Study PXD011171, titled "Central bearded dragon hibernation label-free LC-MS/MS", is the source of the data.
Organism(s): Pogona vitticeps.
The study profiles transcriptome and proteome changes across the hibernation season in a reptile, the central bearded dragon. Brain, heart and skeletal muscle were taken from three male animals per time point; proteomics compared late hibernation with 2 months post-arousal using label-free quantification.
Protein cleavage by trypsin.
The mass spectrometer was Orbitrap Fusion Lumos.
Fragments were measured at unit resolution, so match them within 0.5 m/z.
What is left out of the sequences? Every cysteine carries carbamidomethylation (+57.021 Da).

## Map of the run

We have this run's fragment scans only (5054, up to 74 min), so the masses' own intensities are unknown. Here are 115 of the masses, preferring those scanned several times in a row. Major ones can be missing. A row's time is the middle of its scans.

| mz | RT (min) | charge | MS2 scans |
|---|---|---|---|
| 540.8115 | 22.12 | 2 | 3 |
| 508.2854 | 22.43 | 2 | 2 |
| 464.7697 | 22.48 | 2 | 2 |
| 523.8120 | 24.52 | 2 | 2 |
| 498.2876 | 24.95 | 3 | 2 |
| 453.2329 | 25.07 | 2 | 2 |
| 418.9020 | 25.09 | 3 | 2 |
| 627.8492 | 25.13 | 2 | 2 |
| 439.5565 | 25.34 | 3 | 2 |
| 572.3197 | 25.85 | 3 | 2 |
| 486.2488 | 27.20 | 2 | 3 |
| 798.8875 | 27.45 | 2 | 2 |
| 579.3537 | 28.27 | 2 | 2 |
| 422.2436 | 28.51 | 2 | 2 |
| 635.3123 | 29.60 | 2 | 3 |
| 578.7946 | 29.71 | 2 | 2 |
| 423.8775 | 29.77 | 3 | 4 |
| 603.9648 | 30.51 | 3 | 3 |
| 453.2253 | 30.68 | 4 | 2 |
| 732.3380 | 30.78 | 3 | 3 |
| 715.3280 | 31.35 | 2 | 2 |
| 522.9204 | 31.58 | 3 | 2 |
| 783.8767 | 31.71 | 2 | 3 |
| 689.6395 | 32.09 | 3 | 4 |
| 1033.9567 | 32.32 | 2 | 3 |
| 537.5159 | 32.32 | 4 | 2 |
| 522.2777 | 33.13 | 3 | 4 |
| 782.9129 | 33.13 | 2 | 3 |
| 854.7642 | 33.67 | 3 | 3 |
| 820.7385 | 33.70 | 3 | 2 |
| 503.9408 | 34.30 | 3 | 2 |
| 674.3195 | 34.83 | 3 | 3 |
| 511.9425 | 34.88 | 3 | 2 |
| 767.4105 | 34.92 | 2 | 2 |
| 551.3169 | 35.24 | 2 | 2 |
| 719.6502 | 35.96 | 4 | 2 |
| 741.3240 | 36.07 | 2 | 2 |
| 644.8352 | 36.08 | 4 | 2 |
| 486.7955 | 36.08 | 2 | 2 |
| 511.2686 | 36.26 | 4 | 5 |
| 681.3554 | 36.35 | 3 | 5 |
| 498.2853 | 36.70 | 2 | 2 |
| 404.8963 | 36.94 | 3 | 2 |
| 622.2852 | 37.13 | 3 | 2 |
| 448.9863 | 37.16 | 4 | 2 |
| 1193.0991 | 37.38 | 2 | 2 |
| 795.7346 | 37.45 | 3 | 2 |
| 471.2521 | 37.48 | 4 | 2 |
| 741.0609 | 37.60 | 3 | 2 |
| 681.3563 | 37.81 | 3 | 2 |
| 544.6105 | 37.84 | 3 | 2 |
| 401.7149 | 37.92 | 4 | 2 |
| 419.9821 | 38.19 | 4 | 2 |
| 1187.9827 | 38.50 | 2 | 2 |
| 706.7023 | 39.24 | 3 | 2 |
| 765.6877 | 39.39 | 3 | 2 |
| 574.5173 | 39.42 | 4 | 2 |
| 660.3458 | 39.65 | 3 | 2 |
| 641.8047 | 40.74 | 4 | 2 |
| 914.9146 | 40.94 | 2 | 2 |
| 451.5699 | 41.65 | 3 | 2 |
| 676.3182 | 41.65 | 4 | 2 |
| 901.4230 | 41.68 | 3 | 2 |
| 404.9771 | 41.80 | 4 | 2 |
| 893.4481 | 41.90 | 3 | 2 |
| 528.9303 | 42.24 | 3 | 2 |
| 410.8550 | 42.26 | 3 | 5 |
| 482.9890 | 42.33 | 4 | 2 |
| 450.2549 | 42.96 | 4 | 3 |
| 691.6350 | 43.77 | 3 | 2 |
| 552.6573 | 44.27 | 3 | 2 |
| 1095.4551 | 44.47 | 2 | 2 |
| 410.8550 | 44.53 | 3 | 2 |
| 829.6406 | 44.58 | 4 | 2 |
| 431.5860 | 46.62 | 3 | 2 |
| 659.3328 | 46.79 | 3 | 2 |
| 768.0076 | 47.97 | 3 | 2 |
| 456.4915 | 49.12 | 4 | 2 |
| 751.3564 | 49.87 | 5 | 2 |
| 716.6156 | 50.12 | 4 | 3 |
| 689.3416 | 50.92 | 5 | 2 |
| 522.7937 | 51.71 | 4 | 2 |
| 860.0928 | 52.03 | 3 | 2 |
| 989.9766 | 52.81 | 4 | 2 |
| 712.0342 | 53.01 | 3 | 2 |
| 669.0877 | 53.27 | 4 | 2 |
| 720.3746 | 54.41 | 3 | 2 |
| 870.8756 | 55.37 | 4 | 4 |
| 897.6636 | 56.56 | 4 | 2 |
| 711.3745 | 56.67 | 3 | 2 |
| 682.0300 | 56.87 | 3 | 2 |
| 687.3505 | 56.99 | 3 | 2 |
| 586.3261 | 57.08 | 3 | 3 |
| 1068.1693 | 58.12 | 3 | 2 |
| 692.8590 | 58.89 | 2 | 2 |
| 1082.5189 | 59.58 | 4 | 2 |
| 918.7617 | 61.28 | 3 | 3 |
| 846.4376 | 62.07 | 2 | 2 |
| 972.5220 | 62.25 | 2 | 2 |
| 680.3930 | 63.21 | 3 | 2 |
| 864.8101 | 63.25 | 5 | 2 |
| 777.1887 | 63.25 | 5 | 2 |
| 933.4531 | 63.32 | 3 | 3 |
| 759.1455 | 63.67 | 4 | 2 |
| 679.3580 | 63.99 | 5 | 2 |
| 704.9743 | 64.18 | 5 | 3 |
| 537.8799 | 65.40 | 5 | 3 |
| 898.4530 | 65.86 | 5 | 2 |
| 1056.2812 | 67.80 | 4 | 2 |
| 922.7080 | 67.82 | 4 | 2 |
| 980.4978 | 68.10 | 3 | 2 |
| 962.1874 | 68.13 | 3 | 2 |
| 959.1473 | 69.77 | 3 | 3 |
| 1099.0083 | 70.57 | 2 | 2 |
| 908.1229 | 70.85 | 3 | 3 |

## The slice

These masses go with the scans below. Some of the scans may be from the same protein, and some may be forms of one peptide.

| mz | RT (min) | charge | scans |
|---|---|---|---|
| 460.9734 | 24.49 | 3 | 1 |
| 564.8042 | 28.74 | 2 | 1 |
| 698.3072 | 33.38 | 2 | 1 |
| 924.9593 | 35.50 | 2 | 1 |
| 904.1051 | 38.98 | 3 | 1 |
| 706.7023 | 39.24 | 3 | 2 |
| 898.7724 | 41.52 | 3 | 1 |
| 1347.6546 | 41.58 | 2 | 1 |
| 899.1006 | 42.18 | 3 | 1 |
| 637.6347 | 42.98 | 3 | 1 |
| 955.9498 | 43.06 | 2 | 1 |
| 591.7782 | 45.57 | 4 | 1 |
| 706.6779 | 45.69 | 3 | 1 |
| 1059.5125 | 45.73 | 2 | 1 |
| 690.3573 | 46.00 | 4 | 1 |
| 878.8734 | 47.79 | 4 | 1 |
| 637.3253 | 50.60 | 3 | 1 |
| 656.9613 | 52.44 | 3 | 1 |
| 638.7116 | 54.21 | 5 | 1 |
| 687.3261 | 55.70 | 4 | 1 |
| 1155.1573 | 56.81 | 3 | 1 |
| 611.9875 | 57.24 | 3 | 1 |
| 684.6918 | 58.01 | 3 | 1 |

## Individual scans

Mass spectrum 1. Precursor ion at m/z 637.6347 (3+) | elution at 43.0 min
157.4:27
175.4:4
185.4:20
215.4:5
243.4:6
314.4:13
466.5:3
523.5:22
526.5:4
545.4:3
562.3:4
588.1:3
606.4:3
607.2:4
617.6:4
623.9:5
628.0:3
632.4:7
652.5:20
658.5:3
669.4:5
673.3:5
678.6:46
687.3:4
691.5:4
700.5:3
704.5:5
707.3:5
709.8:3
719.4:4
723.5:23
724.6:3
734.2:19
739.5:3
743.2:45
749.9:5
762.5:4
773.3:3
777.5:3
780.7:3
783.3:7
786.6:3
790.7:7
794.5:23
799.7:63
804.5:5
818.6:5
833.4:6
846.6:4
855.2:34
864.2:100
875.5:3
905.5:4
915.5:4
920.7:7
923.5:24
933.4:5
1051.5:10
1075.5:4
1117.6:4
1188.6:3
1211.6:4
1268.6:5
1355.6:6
Peak labels: y1 = 175.4, y3 = 466.5, y4 = 523.5, y5 = 652.5, y6 = 723.5, y7 = 794.5, y8 = 923.5, y9 = 1051.5, y9²⁺ = 526.5, y10 = 1211.6, y10²⁺ = 606.4, y11 = 1268.6, y12 = 1355.6, y12²⁺ = 678.6, y13²⁺ = 743.2, y14²⁺ = 799.7, y15²⁺ = 864.2, y16²⁺ = 920.7, b2 = 185.4, b3 = 314.4, b7 = 700.5, b10 = 1117.6, b11 = 1188.6, y7-NH3 = 777.5, y13-H2O²⁺ = 734.2, y15-H2O²⁺ = 855.2, a2 or y1-H2O = 157.4, y6 M+1 = 724.6
Call: ALELESGCKEAAEGYQR
Conf.: 99%
Other possibilities: none
From: Stress-induced-phosphoprotein 1 (STIP1, A0ABM5F4K1)

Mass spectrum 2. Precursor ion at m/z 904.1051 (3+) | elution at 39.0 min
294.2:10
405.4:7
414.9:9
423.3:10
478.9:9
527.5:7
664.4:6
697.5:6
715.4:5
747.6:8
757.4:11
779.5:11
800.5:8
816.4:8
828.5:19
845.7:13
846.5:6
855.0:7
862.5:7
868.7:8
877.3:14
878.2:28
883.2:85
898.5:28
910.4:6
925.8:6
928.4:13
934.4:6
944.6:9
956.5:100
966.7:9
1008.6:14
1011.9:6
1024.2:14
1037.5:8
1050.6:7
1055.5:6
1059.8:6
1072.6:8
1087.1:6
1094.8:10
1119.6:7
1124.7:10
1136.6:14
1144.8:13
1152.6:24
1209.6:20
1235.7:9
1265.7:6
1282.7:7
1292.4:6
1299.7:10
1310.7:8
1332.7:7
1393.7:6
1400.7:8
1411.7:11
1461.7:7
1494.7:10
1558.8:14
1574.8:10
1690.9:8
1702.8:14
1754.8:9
Peak labels: y2 = 294.2, y3 = 423.3, y6 = 664.4, y7 = 779.5, y9 = 1008.6, y10 = 1136.6, y11 = 1299.7, y12 = 1400.7, y14 = 1558.8, y16 = 1754.8, y16²⁺ = 878.2, b6 = 757.4, b7 = 828.5, b7²⁺ = 414.9, b8 = 956.5, b8²⁺ = 478.9, b9²⁺ = 527.5, b10 = 1152.6, b11 = 1209.6, b12 = 1310.7, b13 = 1411.7, b14 = 1574.8, b15 = 1702.8, b17²⁺ = 966.7, b18²⁺ = 1024.2, b19²⁺ = 1059.8, b21²⁺ = 1144.8, y3-H2O = 405.4, y8-H2O = 862.5, y10-NH3 = 1119.6, b13-H2O = 1393.7, b13-H2O²⁺ = 697.5, b19-H2O²⁺ = 1050.6, a7 = 800.5, a10 = 1124.7, p-H2O³⁺ = 898.5
Call: LREDENAQPVGTTYQKTDAAVEM(+15.99)K
Conf.: 99%
Other possibilities: none
From: Drebrin isoform X1 (DBN1, A0ABM5FKS5)

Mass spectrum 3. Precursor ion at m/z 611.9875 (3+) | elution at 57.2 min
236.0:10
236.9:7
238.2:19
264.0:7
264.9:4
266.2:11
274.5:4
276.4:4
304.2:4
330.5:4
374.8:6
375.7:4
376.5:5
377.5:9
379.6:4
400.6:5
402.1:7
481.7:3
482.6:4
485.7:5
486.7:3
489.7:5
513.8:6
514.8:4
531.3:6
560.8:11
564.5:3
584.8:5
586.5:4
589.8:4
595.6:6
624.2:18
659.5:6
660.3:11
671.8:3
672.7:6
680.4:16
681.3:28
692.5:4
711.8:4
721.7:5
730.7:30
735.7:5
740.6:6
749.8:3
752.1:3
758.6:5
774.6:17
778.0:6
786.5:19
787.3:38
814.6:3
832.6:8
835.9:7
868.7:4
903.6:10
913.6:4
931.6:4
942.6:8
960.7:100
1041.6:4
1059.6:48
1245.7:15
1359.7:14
Peak labels: y6 = 659.5, y6²⁺ = 330.5, y7 = 774.6, y8 = 903.6, y9 = 960.7, y10 = 1059.6, y11 = 1245.7, y12 = 1359.7, y12²⁺ = 680.4, y14²⁺ = 786.5, b3 = 376.5, b8 = 931.6, b6-NH3 = 758.6, b8-H2O = 913.6
Call: YVLVNWVGEDVADARK
Conf.: 99%
Other possibilities: none
From: Drebrin isoform X1 (DBN1, A0ABM5FKS5)

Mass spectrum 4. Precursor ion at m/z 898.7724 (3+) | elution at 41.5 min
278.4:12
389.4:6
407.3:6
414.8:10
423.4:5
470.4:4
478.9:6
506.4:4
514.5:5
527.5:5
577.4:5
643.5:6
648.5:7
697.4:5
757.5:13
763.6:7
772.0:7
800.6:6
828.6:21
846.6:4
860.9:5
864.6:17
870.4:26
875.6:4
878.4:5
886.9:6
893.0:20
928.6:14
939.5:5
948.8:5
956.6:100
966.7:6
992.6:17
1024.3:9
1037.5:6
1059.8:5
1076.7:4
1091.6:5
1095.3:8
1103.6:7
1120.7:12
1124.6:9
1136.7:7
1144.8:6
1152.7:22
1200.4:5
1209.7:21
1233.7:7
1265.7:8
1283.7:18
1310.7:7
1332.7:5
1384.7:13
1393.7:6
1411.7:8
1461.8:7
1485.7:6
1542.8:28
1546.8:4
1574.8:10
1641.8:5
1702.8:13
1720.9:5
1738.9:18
Relative to scan 2, the neutral mass is about 16.00 Da lighter. Recurring here: scan 2's b12, b13, b14, b15, b17²⁺, b18²⁺, b19²⁺ and b21²⁺. Shifted by that mass: scan 2's y2 to 278.4, y3 to 407.3, y6 to 648.5, y9 to 992.6, y10 to 1120.7.
Peak labels: y2 = 278.4, y3 = 407.3, y4 = 506.4, y5 = 577.4, y6 = 648.5, y8 = 864.6, y9 = 992.6, y10 = 1120.7, y11 = 1283.7, y12 = 1384.7, y13 = 1485.7, y14 = 1542.8, y14²⁺ = 772.0, y15 = 1641.8, y16 = 1738.9, y16²⁺ = 870.4, b4 = 514.5, b5 = 643.5, b6 = 757.5, b7 = 828.6, b7²⁺ = 414.8, b8 = 956.6, b8²⁺ = 478.9, b9²⁺ = 527.5, b10 = 1152.7, b11 = 1209.7, b12 = 1310.7, b13 = 1411.7, b14 = 1574.8, b15 = 1702.8, b17²⁺ = 966.7, b18²⁺ = 1024.3, b19²⁺ = 1059.8, b20²⁺ = 1095.3, b21²⁺ = 1144.8, y3-H2O = 389.4, y8-H2O = 846.6, y10-NH3 = 1103.6, b8-NH3 = 939.5, b13-H2O = 1393.7, b13-H2O²⁺ = 697.4, a8 = 928.6, a10 = 1124.6, p-H2O³⁺ = 893.0
Call: LREDENAQPVGTTYQKTDAAVEMK
Conf.: 98%
Other possibilities: none
From: Drebrin isoform X1 (DBN1, A0ABM5FKS5)

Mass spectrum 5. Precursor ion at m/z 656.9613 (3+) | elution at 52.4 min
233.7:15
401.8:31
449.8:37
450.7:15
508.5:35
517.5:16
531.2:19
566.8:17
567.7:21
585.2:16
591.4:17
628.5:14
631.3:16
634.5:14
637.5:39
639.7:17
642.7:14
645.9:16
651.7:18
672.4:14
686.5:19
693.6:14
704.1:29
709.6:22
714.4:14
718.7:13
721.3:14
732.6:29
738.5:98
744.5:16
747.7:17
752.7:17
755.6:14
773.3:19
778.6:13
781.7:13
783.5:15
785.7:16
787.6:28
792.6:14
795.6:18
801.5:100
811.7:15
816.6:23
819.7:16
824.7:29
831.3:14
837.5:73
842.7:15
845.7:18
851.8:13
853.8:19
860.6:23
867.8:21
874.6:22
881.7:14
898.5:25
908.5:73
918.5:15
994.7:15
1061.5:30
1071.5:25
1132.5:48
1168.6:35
Peak labels: y4 = 508.5, y5 = 637.5, y6 = 738.5, y7 = 837.5, y8 = 908.5, y9 = 1071.5, y10 = 1168.6, y10²⁺ = 585.2, y11²⁺ = 642.7, b6 = 686.5, b7 = 801.5, b8 = 898.5, b8²⁺ = 449.8, b9 = 1061.5, b10 = 1132.5, b10²⁺ = 566.8, b7-H2O = 783.5
Call: RPSANCDPYAVTEAMMR
Conf.: 99%
Other possibilities: none
From: Glutamine synthetase (LOC110087437, A0A6J0UVP6)

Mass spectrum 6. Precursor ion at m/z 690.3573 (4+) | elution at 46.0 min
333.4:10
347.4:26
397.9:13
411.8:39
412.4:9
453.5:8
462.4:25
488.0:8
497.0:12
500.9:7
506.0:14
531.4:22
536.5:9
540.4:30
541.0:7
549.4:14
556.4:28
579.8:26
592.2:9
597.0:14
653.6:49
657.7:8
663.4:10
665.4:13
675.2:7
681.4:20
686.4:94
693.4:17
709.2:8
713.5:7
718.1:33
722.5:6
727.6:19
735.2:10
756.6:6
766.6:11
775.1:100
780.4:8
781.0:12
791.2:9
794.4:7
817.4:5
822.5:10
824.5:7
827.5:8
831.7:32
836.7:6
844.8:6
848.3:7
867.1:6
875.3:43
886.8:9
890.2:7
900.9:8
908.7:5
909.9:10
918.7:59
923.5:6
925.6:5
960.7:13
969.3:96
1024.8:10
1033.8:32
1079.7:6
Peak labels: y10²⁺ = 500.9, y11²⁺ = 536.5, y12²⁺ = 579.8, y13²⁺ = 653.6, y14²⁺ = 718.1, y15²⁺ = 775.1, y16²⁺ = 831.7, y17²⁺ = 875.3, y18²⁺ = 918.7, y19²⁺ = 969.3, y20²⁺ = 1033.8, y21³⁺ = 735.2, b5 = 556.4, b6 = 693.4, b6²⁺ = 347.4, b7 = 822.5, b7²⁺ = 411.8, b8 = 923.5, b8²⁺ = 462.4, b9²⁺ = 506.0, b10²⁺ = 549.4, b13²⁺ = 727.6, b17²⁺ = 908.7, y8-NH3 = 827.5, y9-H2O = 925.6, a6 = 665.4
Call: RLTGQHETSSINEFSAGVANRGASIR
Conf.: 99%
Other possibilities: none
From: Glutamine synthetase (LOC110087437, A0A6J0UVP6)

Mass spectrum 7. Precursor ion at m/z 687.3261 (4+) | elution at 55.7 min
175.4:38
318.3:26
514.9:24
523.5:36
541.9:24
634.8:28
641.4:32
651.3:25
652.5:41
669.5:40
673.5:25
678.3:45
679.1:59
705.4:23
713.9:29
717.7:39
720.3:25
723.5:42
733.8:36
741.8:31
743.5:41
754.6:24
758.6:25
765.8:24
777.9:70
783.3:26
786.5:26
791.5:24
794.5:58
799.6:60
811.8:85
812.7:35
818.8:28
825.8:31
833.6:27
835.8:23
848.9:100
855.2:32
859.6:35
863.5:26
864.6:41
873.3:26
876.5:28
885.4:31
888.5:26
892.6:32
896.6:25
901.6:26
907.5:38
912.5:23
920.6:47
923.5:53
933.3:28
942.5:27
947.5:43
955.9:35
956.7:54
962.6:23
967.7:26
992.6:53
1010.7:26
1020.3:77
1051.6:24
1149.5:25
Compared with scan 1, this peptide measures about 835.39 Da heavier. Shared peaks include that scan's y5, y6, y7, y8, y9, y12²⁺, y14²⁺ and y16²⁺. Moved by the same mass: that scan's b3 to 1149.5 (b10 here).
Peak labels: y1 = 175.4, y4 = 523.5, y5 = 652.5, y6 = 723.5, y7 = 794.5, y8 = 923.5, y9 = 1051.6, y12²⁺ = 678.3, y14²⁺ = 799.6, y16²⁺ = 920.6, y17²⁺ = 955.9, y18²⁺ = 1020.3, y20³⁺ = 777.9, y23³⁺ = 892.6, b3 = 318.3, b8 = 907.5, b10 = 1149.5, b16²⁺ = 912.5, y6-H2O = 705.4
Call: AMDVYQKALELESGCKEAAEGYQR
Conf.: 99%
Other possibilities: none
From: Stress-induced-phosphoprotein 1 (STIP1, A0ABM5F4K1)

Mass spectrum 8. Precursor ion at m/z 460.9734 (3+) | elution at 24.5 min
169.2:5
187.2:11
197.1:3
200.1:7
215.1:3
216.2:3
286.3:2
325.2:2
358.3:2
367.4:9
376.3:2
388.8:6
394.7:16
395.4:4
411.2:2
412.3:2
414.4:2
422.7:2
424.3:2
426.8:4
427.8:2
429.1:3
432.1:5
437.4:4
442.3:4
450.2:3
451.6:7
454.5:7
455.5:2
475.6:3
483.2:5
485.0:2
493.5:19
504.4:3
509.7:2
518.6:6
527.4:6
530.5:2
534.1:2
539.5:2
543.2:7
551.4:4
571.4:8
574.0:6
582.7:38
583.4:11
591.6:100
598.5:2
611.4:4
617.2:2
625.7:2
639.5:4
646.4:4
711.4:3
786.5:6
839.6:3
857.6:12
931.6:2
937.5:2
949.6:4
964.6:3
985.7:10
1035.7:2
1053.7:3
Peak labels: y9 = 1053.7, b2 = 215.1, b9 = 949.6, b2-H2O = 197.1, a2 = 187.2
Call: ITIAKLVPLTRR
Conf.: 75%
Other possibilities: something else 25%
From: Dynein axonemal heavy chain 5 isoform X6 (DNAH5, A0ABM5GAB8), if the peptide is right

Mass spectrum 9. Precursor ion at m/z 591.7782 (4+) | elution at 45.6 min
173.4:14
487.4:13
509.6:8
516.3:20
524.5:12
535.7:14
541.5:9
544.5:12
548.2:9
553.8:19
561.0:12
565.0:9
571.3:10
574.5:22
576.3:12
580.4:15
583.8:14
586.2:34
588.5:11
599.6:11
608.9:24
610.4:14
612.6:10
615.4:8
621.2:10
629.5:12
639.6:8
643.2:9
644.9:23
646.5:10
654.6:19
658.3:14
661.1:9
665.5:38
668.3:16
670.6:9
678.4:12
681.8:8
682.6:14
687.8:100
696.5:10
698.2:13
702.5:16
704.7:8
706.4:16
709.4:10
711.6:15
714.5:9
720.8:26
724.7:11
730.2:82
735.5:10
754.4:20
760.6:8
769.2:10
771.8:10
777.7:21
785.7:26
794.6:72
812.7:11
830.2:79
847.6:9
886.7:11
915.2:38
Peak labels: y4 = 487.4, y5 = 574.5, y6 = 702.5, y10²⁺ = 608.9, y11²⁺ = 665.5, y12²⁺ = 730.2, y13²⁺ = 794.6, y14²⁺ = 830.2, y15²⁺ = 886.7, y16²⁺ = 915.2, b6 = 706.4, b11²⁺ = 639.6, y7-H2O = 812.7, b5-NH3 = 576.3, a6 = 678.4
Call: NCTCGLAEELEQEKKSSQPR
Conf.: 99%
Other possibilities: none
From: Anamorsin (CIAPIN1, A0A6J0TYQ2)

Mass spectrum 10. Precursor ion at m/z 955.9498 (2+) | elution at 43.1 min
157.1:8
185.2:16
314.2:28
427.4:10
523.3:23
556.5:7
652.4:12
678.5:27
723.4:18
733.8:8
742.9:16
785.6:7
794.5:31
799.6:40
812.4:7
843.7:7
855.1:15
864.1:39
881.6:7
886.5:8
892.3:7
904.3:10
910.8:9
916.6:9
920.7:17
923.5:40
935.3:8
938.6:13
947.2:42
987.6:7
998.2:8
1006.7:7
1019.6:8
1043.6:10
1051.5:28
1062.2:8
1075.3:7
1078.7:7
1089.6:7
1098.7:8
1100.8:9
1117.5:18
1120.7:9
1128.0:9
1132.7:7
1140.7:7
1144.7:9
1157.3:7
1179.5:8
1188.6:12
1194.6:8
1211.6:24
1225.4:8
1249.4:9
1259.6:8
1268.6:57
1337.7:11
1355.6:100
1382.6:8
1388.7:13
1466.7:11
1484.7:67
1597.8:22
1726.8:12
The same neutral mass as scan 1, in a different charge state and at about the same time. Shared peaks include that scan's y10, y11, y12, y12²⁺, y13²⁺, y14²⁺, y15²⁺ and y16²⁺.
Peak labels: y4 = 523.3, y5 = 652.4, y6 = 723.4, y7 = 794.5, y8 = 923.5, y9 = 1051.5, y10 = 1211.6, y11 = 1268.6, y12 = 1355.6, y12²⁺ = 678.5, y13 = 1484.7, y13²⁺ = 742.9, y14 = 1597.8, y14²⁺ = 799.6, y15 = 1726.8, y15²⁺ = 864.1, y16²⁺ = 920.7, b2 = 185.2, b3 = 314.2, b4 = 427.4, b5 = 556.5, b10 = 1117.5, b11 = 1188.6, b12 = 1259.6, b13 = 1388.7, y10-NH3 = 1194.6, y12-H2O = 1337.7, y13-H2O = 1466.7, y13-H2O²⁺ = 733.8, y15-H2O²⁺ = 855.1, a10 = 1089.6, p-H2O²⁺ = 947.2
Call: ALELESGCKEAAEGYQR
Conf.: 99%
Other possibilities: none
From: Stress-induced-phosphoprotein 1 (STIP1, A0ABM5F4K1)

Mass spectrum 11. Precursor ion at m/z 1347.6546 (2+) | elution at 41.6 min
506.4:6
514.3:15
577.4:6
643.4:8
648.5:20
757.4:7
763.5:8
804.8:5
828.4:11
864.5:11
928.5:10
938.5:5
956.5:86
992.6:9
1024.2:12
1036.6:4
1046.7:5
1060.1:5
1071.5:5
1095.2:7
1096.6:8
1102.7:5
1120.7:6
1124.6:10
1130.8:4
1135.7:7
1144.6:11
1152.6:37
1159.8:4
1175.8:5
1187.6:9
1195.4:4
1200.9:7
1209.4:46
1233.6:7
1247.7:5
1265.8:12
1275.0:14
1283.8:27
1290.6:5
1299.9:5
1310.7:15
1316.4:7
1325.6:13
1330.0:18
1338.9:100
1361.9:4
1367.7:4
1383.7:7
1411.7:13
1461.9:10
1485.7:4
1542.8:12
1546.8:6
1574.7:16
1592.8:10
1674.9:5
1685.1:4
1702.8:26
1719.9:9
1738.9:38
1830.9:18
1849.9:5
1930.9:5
Same neutral mass as scan 4, at another charge and at about the same time. The peaks in common include scan 4's y6, y8, y9, y10, y11, y13, y14 and y16.
Peak labels: y4 = 506.4, y5 = 577.4, y6 = 648.5, y7 = 763.5, y8 = 864.5, y9 = 992.6, y10 = 1120.7, y11 = 1283.8, y13 = 1485.7, y14 = 1542.8, y16 = 1738.9, b4 = 514.3, b5 = 643.4, b6 = 757.4, b7 = 828.4, b8 = 956.5, b10 = 1152.6, b12 = 1310.7, b13 = 1411.7, b14 = 1574.7, b15 = 1702.8, b16 = 1830.9, b18²⁺ = 1024.2, b21²⁺ = 1144.6, b22²⁺ = 1209.4, y10-H2O = 1102.7, y12-NH3 = 1367.7, y17-NH3 = 1849.9, b8-H2O = 938.5, b9-NH3 = 1036.6, a8 = 928.5, a10 = 1124.6, a13 = 1383.7, a14 = 1546.8, a15 = 1674.9, b23-H2O²⁺ or y11-H2O = 1265.8, p-H2O²⁺ = 1338.9
Call: LREDENAQPVGTTYQKTDAAVEMK
Conf.: 99%
Other possibilities: none
From: Drebrin isoform X1 (DBN1, A0ABM5FKS5)

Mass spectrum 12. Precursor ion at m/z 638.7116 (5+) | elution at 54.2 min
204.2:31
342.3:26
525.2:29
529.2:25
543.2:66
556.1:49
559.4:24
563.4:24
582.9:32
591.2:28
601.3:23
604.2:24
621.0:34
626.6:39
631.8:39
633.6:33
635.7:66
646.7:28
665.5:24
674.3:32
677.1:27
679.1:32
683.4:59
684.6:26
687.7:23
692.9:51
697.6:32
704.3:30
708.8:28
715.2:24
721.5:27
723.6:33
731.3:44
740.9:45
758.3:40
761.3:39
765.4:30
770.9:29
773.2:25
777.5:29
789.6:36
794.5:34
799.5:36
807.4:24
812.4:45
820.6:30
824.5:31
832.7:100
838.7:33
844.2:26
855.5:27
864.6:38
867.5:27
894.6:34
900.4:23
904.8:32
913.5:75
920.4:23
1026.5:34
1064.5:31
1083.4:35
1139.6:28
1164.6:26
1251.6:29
Peak labels: y3 = 342.3, y6 = 683.4, y7 = 812.4, y8 = 913.5, y9 = 1026.5, y10 = 1139.6, y15²⁺ = 832.7, y24³⁺ = 904.8, b9 = 1083.4, b11 = 1251.6, b16³⁺ = 604.2, a2 = 204.2, y6 M+1 = 684.6
Call: CASCPYRGMPAFKPGEKILLTENNLHDA
Conf.: 90%
Other possibilities: none
From: Anamorsin (CIAPIN1, A0A6J0TYQ2)

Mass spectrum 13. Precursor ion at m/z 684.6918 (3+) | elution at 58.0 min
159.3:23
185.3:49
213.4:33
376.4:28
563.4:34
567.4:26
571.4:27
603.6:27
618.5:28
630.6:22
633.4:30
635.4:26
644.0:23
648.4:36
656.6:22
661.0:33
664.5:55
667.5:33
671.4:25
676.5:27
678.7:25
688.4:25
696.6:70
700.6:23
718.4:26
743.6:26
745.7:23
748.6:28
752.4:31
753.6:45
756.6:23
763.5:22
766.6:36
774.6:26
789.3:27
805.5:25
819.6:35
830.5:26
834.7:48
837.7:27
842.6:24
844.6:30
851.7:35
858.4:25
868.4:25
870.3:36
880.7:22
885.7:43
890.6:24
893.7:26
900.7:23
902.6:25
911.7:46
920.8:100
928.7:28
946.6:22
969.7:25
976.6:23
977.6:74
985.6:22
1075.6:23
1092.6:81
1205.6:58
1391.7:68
Peak labels: y5 = 633.4, y7 = 819.6, y9 = 977.6, y10 = 1092.6, y11 = 1205.6, y11²⁺ = 603.6, y12 = 1391.7, y12²⁺ = 696.6, y14²⁺ = 834.7, b2 = 213.4, b9 = 1075.6, y8-H2O = 902.6, a2 = 185.3, y16²⁺ or y8 = 920.8, imm W = 159.3
Call: VLATYIWIDGTGEGLRCK
Conf.: 99%
Other possibilities: none
From: Glutamine synthetase (LOC110087437, A0A6J0UVP6)

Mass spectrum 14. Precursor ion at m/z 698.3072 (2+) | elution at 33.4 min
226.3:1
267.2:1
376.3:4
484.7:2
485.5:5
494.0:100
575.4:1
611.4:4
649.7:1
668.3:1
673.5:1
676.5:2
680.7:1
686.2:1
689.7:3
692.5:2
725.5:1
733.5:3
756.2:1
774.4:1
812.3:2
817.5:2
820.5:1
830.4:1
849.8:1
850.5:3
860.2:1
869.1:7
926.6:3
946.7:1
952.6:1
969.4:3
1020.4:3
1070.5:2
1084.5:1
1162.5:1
Peak labels: y3 = 376.3, y7 = 733.5, y9²⁺ = 494.0, b9 = 1020.4, b11²⁺ = 611.4, y9-NH3 = 969.4, p-H2O²⁺ = 689.7
Call: MYDPRGGQDNSR
Conf.: 90%
Other possibilities: none
From: Glutamine synthetase (LOC110087437, A0A6J0UVP6)

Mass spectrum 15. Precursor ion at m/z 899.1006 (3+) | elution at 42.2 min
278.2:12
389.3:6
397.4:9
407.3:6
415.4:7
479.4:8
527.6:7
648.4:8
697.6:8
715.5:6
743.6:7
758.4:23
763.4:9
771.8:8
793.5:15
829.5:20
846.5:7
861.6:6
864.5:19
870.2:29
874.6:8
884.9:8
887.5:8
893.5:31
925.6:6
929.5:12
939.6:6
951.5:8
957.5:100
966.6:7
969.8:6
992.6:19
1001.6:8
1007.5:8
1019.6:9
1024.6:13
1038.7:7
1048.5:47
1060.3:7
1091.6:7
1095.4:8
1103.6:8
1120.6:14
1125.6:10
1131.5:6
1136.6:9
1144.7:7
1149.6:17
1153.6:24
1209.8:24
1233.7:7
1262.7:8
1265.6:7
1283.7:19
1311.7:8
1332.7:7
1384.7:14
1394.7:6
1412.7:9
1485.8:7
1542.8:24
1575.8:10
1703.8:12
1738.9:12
Compared with scan 4, this peptide measures about 0.98 Da heavier. Recurring here: scan 4's y10, y11, y12, y13, y14, y14²⁺, y16 and y16²⁺.
Peak labels: y2 = 278.2, y3 = 407.3, y6 = 648.4, y7 = 763.4, y8 = 864.5, y9 = 992.6, y10 = 1120.6, y11 = 1283.7, y12 = 1384.7, y13 = 1485.8, y13²⁺ = 743.6, y14 = 1542.8, y14²⁺ = 771.8, y16 = 1738.9, y16²⁺ = 870.2, y18²⁺ = 969.8, y20²⁺ = 1091.6, b6 = 758.4, b7 = 829.5, b7²⁺ = 415.4, b8 = 957.5, b8²⁺ = 479.4, b10 = 1153.6, b12 = 1311.7, b13 = 1412.7, b14 = 1575.8, b15 = 1703.8, b18²⁺ = 1024.6, b19²⁺ = 1060.3, b22²⁺ = 1209.8, y3-H2O = 389.3, y8-H2O = 846.5, y10-NH3 = 1103.6, y11-H2O = 1265.6, b8-H2O = 939.6, b13-H2O = 1394.7, a8 = 929.5, a10 = 1125.6, p-H2O³⁺ = 893.5
Call: LREDEN(+0.98)AQPVGTTYQKTDAAVEMK
Conf.: 95%
Other possibilities: none
From: Drebrin isoform X1 (DBN1, A0ABM5FKS5)

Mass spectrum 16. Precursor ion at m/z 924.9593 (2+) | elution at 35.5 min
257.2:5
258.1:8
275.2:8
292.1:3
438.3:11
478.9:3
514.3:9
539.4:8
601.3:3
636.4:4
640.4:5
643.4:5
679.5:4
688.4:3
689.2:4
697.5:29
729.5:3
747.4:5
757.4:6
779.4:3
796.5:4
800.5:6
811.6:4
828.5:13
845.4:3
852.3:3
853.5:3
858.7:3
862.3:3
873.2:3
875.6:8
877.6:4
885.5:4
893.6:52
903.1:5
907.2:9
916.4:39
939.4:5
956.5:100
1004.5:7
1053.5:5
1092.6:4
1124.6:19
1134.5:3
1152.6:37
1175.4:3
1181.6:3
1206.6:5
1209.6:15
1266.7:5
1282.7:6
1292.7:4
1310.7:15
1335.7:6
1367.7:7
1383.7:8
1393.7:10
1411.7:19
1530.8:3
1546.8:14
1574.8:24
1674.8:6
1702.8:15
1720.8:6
Compared with scan 11, the neutral mass is about 845.39 Da lighter. The peaks in common include scan 11's b6, b7, b8, b10, b12, b13, b14 and b15. Moved by the same mass: that scan's y10 to 275.2 (y2 here), y11 to 438.3 (y3 here), y13 to 640.4 (y5 here), y14 to 697.5 (y6 here), y16 to 893.6 (y8 here).
Peak labels: y2 = 275.2, y3 = 438.3, y4 = 539.4, y5 = 640.4, y6 = 697.5, y7 = 796.5, y8 = 893.6, y10 = 1092.6, y11 = 1206.6, y12 = 1335.7, b4 = 514.3, b5 = 643.4, b6 = 757.4, b7 = 828.5, b8 = 956.5, b9 = 1053.5, b10 = 1152.6, b11 = 1209.6, b12 = 1310.7, b13 = 1411.7, b14 = 1574.8, b15 = 1702.8, y2-H2O = 257.2, y2-NH3 = 258.1, y6-H2O = 679.5, y7-NH3 = 779.4, y8-H2O = 875.6, y9-NH3 = 1004.5, b8-NH3 = 939.4, b10-H2O = 1134.5, b12-H2O = 1292.7, b13-H2O = 1393.7, a6 = 729.5, a7 = 800.5, a10 = 1124.6, a11 = 1181.6, a12 = 1282.7, a13 = 1383.7, a14 = 1546.8, a15 = 1674.8, p-H2O²⁺ = 916.4
Call: LREDENAQPVGTTYQK
Conf.: 99%
Other possibilities: none
From: Drebrin isoform X1 (DBN1, A0ABM5FKS5)

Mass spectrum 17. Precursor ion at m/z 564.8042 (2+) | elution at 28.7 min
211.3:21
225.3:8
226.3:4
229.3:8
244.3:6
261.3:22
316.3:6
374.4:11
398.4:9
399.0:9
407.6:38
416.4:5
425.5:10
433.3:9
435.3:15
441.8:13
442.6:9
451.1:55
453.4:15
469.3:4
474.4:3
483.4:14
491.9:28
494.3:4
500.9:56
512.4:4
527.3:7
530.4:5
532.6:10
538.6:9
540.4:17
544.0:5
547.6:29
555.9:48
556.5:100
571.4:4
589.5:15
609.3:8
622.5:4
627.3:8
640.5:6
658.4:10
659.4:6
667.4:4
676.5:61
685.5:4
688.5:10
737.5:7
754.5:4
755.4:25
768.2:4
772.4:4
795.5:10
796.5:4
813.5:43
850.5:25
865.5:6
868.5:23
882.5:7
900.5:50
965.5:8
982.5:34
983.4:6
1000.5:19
Peak labels: y2 = 261.3, y3 = 374.4, y5 = 589.5, y6 = 676.5, y7 = 813.5, y7²⁺ = 407.6, y8 = 900.5, y8²⁺ = 451.1, b2 = 229.3, b3 = 316.3, b4 = 453.4, b5 = 540.4, b6 = 627.3, b7 = 755.4, b8 = 868.5, b9 = 982.5, y5-H2O = 571.4, y6-H2O = 658.4, y7-H2O = 795.5, y8-H2O = 882.5, y8-H2O²⁺ = 441.8, b4-H2O = 435.3, b6-H2O = 609.3, b7-H2O = 737.5, b8-H2O = 850.5, b9-NH3 = 965.5, p-H2O²⁺ = 555.9, b9 M+1 = 983.4
Call: (+42.01)-SVSHSSKLNK
Conf.: 99%
Other possibilities: none
From: Glutamine synthetase (LOC110087437, A0A6J0UVP6)

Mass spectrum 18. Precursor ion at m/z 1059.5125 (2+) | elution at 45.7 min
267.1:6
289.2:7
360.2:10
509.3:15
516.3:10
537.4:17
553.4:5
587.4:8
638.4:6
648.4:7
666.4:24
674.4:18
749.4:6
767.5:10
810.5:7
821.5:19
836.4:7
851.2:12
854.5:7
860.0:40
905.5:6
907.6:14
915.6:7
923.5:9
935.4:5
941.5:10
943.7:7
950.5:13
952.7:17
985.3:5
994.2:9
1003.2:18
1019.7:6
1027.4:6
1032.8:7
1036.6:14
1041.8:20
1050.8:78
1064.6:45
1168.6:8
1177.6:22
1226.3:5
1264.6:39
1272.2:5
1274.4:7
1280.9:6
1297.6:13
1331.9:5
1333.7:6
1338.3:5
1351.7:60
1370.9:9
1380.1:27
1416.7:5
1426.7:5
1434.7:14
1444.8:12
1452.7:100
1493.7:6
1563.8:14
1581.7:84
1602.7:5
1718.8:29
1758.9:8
Peak labels: y2 = 289.2, y3 = 360.2, y5 = 516.3, y6 = 587.4, y7 = 674.4, y8 = 821.5, y9 = 950.5, y10 = 1064.6, y11 = 1177.6, y12 = 1264.6, y13 = 1351.7, y14 = 1452.7, y15 = 1581.7, y16 = 1718.8, y16²⁺ = 860.0, y18²⁺ = 952.7, y19²⁺ = 1003.2, b5 = 537.4, b6 = 666.4, b7 = 767.5, b8 = 854.5, b9 = 941.5, b11 = 1168.6, b12 = 1297.6, b13 = 1444.8, b15 = 1602.7, b17 = 1758.9, y13-H2O = 1333.7, y14-H2O = 1434.7, y15-H2O = 1563.8, y19-H2O²⁺ = 994.2, b6-H2O = 648.4, b7-H2O = 749.4, b8-H2O = 836.4, b9-H2O = 923.5, b10-H2O = 1036.6, b13-H2O = 1426.7, a5 = 509.3, a6 = 638.4, a13 = 1416.7, p-H2O²⁺ = 1050.8
Call: LTGQHETSSINEFSAGVANR
Conf.: 99%
Other possibilities: none
From: Glutamine synthetase (LOC110087437, A0A6J0UVP6)

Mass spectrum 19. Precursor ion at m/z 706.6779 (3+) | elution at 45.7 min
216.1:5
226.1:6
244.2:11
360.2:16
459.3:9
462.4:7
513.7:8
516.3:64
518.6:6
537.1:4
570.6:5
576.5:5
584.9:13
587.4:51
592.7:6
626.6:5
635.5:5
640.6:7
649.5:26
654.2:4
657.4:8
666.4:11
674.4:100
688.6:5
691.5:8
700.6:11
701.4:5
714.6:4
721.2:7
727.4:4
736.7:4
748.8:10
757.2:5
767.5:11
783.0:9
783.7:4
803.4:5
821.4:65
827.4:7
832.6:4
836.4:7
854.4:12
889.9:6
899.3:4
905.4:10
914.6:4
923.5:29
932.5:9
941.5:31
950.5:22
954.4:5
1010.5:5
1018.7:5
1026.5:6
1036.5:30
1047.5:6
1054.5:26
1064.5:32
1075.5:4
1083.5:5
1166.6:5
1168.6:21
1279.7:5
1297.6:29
The same neutral mass as scan 18, in a different charge state and at about the same time. Recurring here: scan 18's b12, y3, y5, y6, y7, y8, y9 and y10.
Peak labels: y3 = 360.2, y4 = 459.3, y5 = 516.3, y6 = 587.4, y7 = 674.4, y8 = 821.4, y9 = 950.5, y10 = 1064.5, b6 = 666.4, b7 = 767.5, b8 = 854.4, b9 = 941.5, b10 = 1054.5, b11 = 1168.6, b11²⁺ = 584.9, b12 = 1297.6, b12²⁺ = 649.5, y7-NH3 = 657.4, y8-H2O = 803.4, y9-H2O = 932.5, y10-NH3 = 1047.5, b8-H2O = 836.4, b9-H2O = 923.5, b10-H2O = 1036.5, b12-H2O = 1279.7, a3 = 244.2, p-H2O³⁺ = 700.6
Call: LTGQHETSSINEFSAGVANR
Conf.: 99%
Other possibilities: none
From: Glutamine synthetase (LOC110087437, A0A6J0UVP6)

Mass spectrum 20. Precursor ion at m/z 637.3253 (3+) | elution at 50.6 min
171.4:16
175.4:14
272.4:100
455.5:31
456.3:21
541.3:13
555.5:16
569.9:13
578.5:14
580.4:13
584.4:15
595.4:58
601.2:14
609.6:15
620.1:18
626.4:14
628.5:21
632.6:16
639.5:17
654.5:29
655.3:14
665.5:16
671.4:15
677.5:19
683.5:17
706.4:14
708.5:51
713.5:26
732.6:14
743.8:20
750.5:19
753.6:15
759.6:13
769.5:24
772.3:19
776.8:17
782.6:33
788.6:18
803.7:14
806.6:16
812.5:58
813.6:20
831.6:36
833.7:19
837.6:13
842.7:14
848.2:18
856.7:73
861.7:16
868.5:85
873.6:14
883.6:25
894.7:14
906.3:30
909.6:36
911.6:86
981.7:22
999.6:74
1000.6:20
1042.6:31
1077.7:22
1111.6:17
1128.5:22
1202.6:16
Peak labels: y4 = 595.4, y5 = 708.5, y6 = 868.5, y7 = 999.6, y8 = 1128.5, y13²⁺ = 856.7, y14²⁺ = 906.3, b5 = 555.5, b6 = 654.5, b7 = 782.6, b8 = 911.6, b9 = 1042.6, b10 = 1202.6, a3 = 272.4, a6 = 626.4, b6 M+1 = 655.3, y7 M+1 = 1000.6
Call: VVTRVVQEMCIEQYR
Conf.: 99%
Other possibilities: none
From: LOW QUALITY PROTEIN: uncharacterized protein (LOC110075192, A0ABM5EQ32)

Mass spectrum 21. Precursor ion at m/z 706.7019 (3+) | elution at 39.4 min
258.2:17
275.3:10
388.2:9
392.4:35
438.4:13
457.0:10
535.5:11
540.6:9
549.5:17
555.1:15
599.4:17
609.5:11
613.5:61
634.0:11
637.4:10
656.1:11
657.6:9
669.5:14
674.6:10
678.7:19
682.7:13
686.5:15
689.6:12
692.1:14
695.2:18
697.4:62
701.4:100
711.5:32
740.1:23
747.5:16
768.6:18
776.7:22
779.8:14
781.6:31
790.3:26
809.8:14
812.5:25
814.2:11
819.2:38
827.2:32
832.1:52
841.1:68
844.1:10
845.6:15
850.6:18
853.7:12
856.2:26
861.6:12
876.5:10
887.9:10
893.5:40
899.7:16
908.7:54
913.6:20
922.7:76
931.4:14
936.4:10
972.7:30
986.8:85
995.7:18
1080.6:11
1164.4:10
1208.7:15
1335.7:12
Compared with scan 16, the neutral mass is about 269.18 Da heavier. The peaks in common include scan 16's y2, y3, y6, y8 and y12.
Peak labels: y2 = 275.3, y3 = 438.4, y6 = 697.4, y8 = 893.5, y12 = 1335.7, b6²⁺ = 392.4, b7²⁺ = 457.0, b9²⁺ = 549.5, b10²⁺ = 613.5, b12²⁺ = 711.5, b13²⁺ = 740.1, b15²⁺ = 841.1, b16²⁺ = 922.7, b17²⁺ = 986.8, y2-NH3 = 258.2, y8-NH3 = 876.5, b15-H2O²⁺ = 832.1, b16-H2O²⁺ = 913.6, b14-H2O²⁺ or y14-H2O²⁺ = 781.6, y14²⁺ or b14²⁺ = 790.3
Call: LRLREDENAQPVGTTYQK
Conf.: 99%
Other possibilities: none
From: Drebrin isoform X1 (DBN1, A0ABM5FKS5)

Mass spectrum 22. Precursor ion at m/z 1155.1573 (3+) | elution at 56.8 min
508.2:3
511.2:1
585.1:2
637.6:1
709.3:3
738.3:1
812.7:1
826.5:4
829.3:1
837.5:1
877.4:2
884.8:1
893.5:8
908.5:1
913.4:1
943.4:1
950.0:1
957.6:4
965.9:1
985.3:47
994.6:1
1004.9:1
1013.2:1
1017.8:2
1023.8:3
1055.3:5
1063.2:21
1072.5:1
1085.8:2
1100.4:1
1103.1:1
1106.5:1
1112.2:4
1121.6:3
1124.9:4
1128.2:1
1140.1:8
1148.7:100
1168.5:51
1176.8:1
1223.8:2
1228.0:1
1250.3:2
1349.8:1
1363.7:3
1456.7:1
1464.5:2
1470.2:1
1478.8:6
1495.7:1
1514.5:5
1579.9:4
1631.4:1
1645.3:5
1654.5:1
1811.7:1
Relative to scan 5, the neutral mass is about 1494.59 Da heavier. The peaks in common include that scan's y4, y10 and y10²⁺.
Peak labels: y4 = 508.2, y10 = 1168.5, y10²⁺ = 585.1, y18²⁺ = 1063.2, y18³⁺ = 709.3, y26³⁺ = 1023.8, b14²⁺ = 826.5, b20²⁺ = 1148.7, b24²⁺ = 1363.7, b26²⁺ = 1478.8, b27²⁺ = 1514.5, b28²⁺ = 1579.9, b29²⁺ = 1645.3, y17²⁺ or y25³⁺ = 985.3
Call: (-17.03)-QVGQDGCGYFEDRRPSANCDPYAVTEAMMR
Conf.: 90%
Other possibilities: none
From: Glutamine synthetase (LOC110087437, A0A6J0UVP6)

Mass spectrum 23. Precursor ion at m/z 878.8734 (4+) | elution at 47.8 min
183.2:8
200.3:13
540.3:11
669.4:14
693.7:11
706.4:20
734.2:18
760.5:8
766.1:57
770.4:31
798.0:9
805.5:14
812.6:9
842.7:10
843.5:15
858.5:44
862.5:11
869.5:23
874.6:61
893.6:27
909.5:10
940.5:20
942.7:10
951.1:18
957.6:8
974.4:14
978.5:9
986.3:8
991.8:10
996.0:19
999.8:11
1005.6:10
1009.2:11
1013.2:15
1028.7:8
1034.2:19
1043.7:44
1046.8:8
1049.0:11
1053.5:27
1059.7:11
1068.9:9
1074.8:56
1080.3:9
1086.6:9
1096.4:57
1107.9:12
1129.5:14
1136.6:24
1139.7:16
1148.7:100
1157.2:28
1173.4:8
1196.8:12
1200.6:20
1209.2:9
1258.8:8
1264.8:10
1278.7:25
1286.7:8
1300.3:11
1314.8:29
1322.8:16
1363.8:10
Peak labels: y4 = 540.3, y5 = 669.4, y6 = 770.4, y7 = 869.5, y8 = 940.5, y10 = 1200.6, y19²⁺ = 1136.6, y25³⁺ = 996.0, b20²⁺ = 1157.2, b22³⁺ = 858.5, b23²⁺ = 1322.8, y9-NH3 = 1086.6, y26-NH3³⁺ = 1028.7, b21-H2O²⁺ = 1196.8, a2 = 200.3
Call: QVGQDGCGYFEDRRPSANCDPYAVTEAM(+15.99)M(+15.99)R
Conf.: 90%
Other possibilities: none
From: Glutamine synthetase (LOC110087437, A0A6J0UVP6)

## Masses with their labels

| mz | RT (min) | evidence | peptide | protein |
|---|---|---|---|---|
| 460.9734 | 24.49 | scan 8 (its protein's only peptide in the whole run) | ITIAKLVPLTRR (uncertain) | DNAH5, if the peptide is right (rests on one peptide) |
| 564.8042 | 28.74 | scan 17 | (+42.01)-SVSHSSKLNK | Glutamine synthetase (A0A6J0UVP6) |
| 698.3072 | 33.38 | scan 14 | MYDPRGGQDNSR | Glutamine synthetase (A0A6J0UVP6) |
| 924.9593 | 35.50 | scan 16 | LREDENAQPVGTTYQK | DBN1 |
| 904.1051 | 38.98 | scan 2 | LREDENAQPVGTTYQKTDAAVEM(+15.99)K | DBN1 |
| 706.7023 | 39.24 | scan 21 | LRLREDENAQPVGTTYQK | DBN1 |
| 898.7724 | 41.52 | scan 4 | LREDENAQPVGTTYQKTDAAVEMK | DBN1 |
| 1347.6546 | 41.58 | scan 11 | LREDENAQPVGTTYQKTDAAVEMK | DBN1 |
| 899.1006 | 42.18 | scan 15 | LREDEN(+0.98)AQPVGTTYQKTDAAVEMK | DBN1 |
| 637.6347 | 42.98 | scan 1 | ALELESGCKEAAEGYQR | STIP1 |
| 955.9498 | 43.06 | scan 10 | ALELESGCKEAAEGYQR | STIP1 |
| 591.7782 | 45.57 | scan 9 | NCTCGLAEELEQEKKSSQPR | CIAPIN1 |
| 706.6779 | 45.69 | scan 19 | LTGQHETSSINEFSAGVANR | Glutamine synthetase (A0A6J0UVP6) |
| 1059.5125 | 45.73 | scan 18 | LTGQHETSSINEFSAGVANR | Glutamine synthetase (A0A6J0UVP6) |
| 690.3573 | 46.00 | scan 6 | RLTGQHETSSINEFSAGVANRGASIR | Glutamine synthetase (A0A6J0UVP6) |
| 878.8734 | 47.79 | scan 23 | QVGQDGCGYFEDRRPSANCDPYAVTEAM(+15.99)M(+15.99)R | Glutamine synthetase (A0A6J0UVP6) |
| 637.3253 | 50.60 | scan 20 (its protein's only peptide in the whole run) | VVTRVVQEMCIEQYR | LOW QUALITY PROTEIN: uncharacterized protein (A0ABM5EQ32) (rests on one peptide) |
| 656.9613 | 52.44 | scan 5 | RPSANCDPYAVTEAMMR | Glutamine synthetase (A0A6J0UVP6) |
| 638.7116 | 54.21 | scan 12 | CASCPYRGMPAFKPGEKILLTENNLHDA | CIAPIN1 |
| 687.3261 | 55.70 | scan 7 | AMDVYQKALELESGCKEAAEGYQR | STIP1 |
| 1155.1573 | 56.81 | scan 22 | (-17.03)-QVGQDGCGYFEDRRPSANCDPYAVTEAMMR | Glutamine synthetase (A0A6J0UVP6) |
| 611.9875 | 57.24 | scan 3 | YVLVNWVGEDVADARK | DBN1 |
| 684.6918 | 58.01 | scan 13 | VLATYIWIDGTGEGLRCK | Glutamine synthetase (A0A6J0UVP6) |

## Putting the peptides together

- Scans 1, 7 and 10: 2 peptides of Stress-induced-phosphoprotein 1 (STIP1, A0ABM5F4K1). These scans cover residues 447-470 of its 543 residues.
- Scans 2, 3, 4, 11, 15, 16 and 21: 4 peptides of Drebrin isoform X1 (DBN1, A0ABM5FKS5). These scans cover residues 80-95 and 148-173 of its 718 residues.
- Scans 5, 6, 13, 14, 17, 18, 19, 22 and 23: 7 peptides of Glutamine synthetase (LOC110087437, A0A6J0UVP6). These scans cover residues 2-11, 26-43, 287-324 and 328-357 of its 384 residues.
- Scans 9 and 12: 2 peptides of Anamorsin (CIAPIN1, A0A6J0TYQ2). These scans cover residues 249-268 and 282-309 of its 309 residues.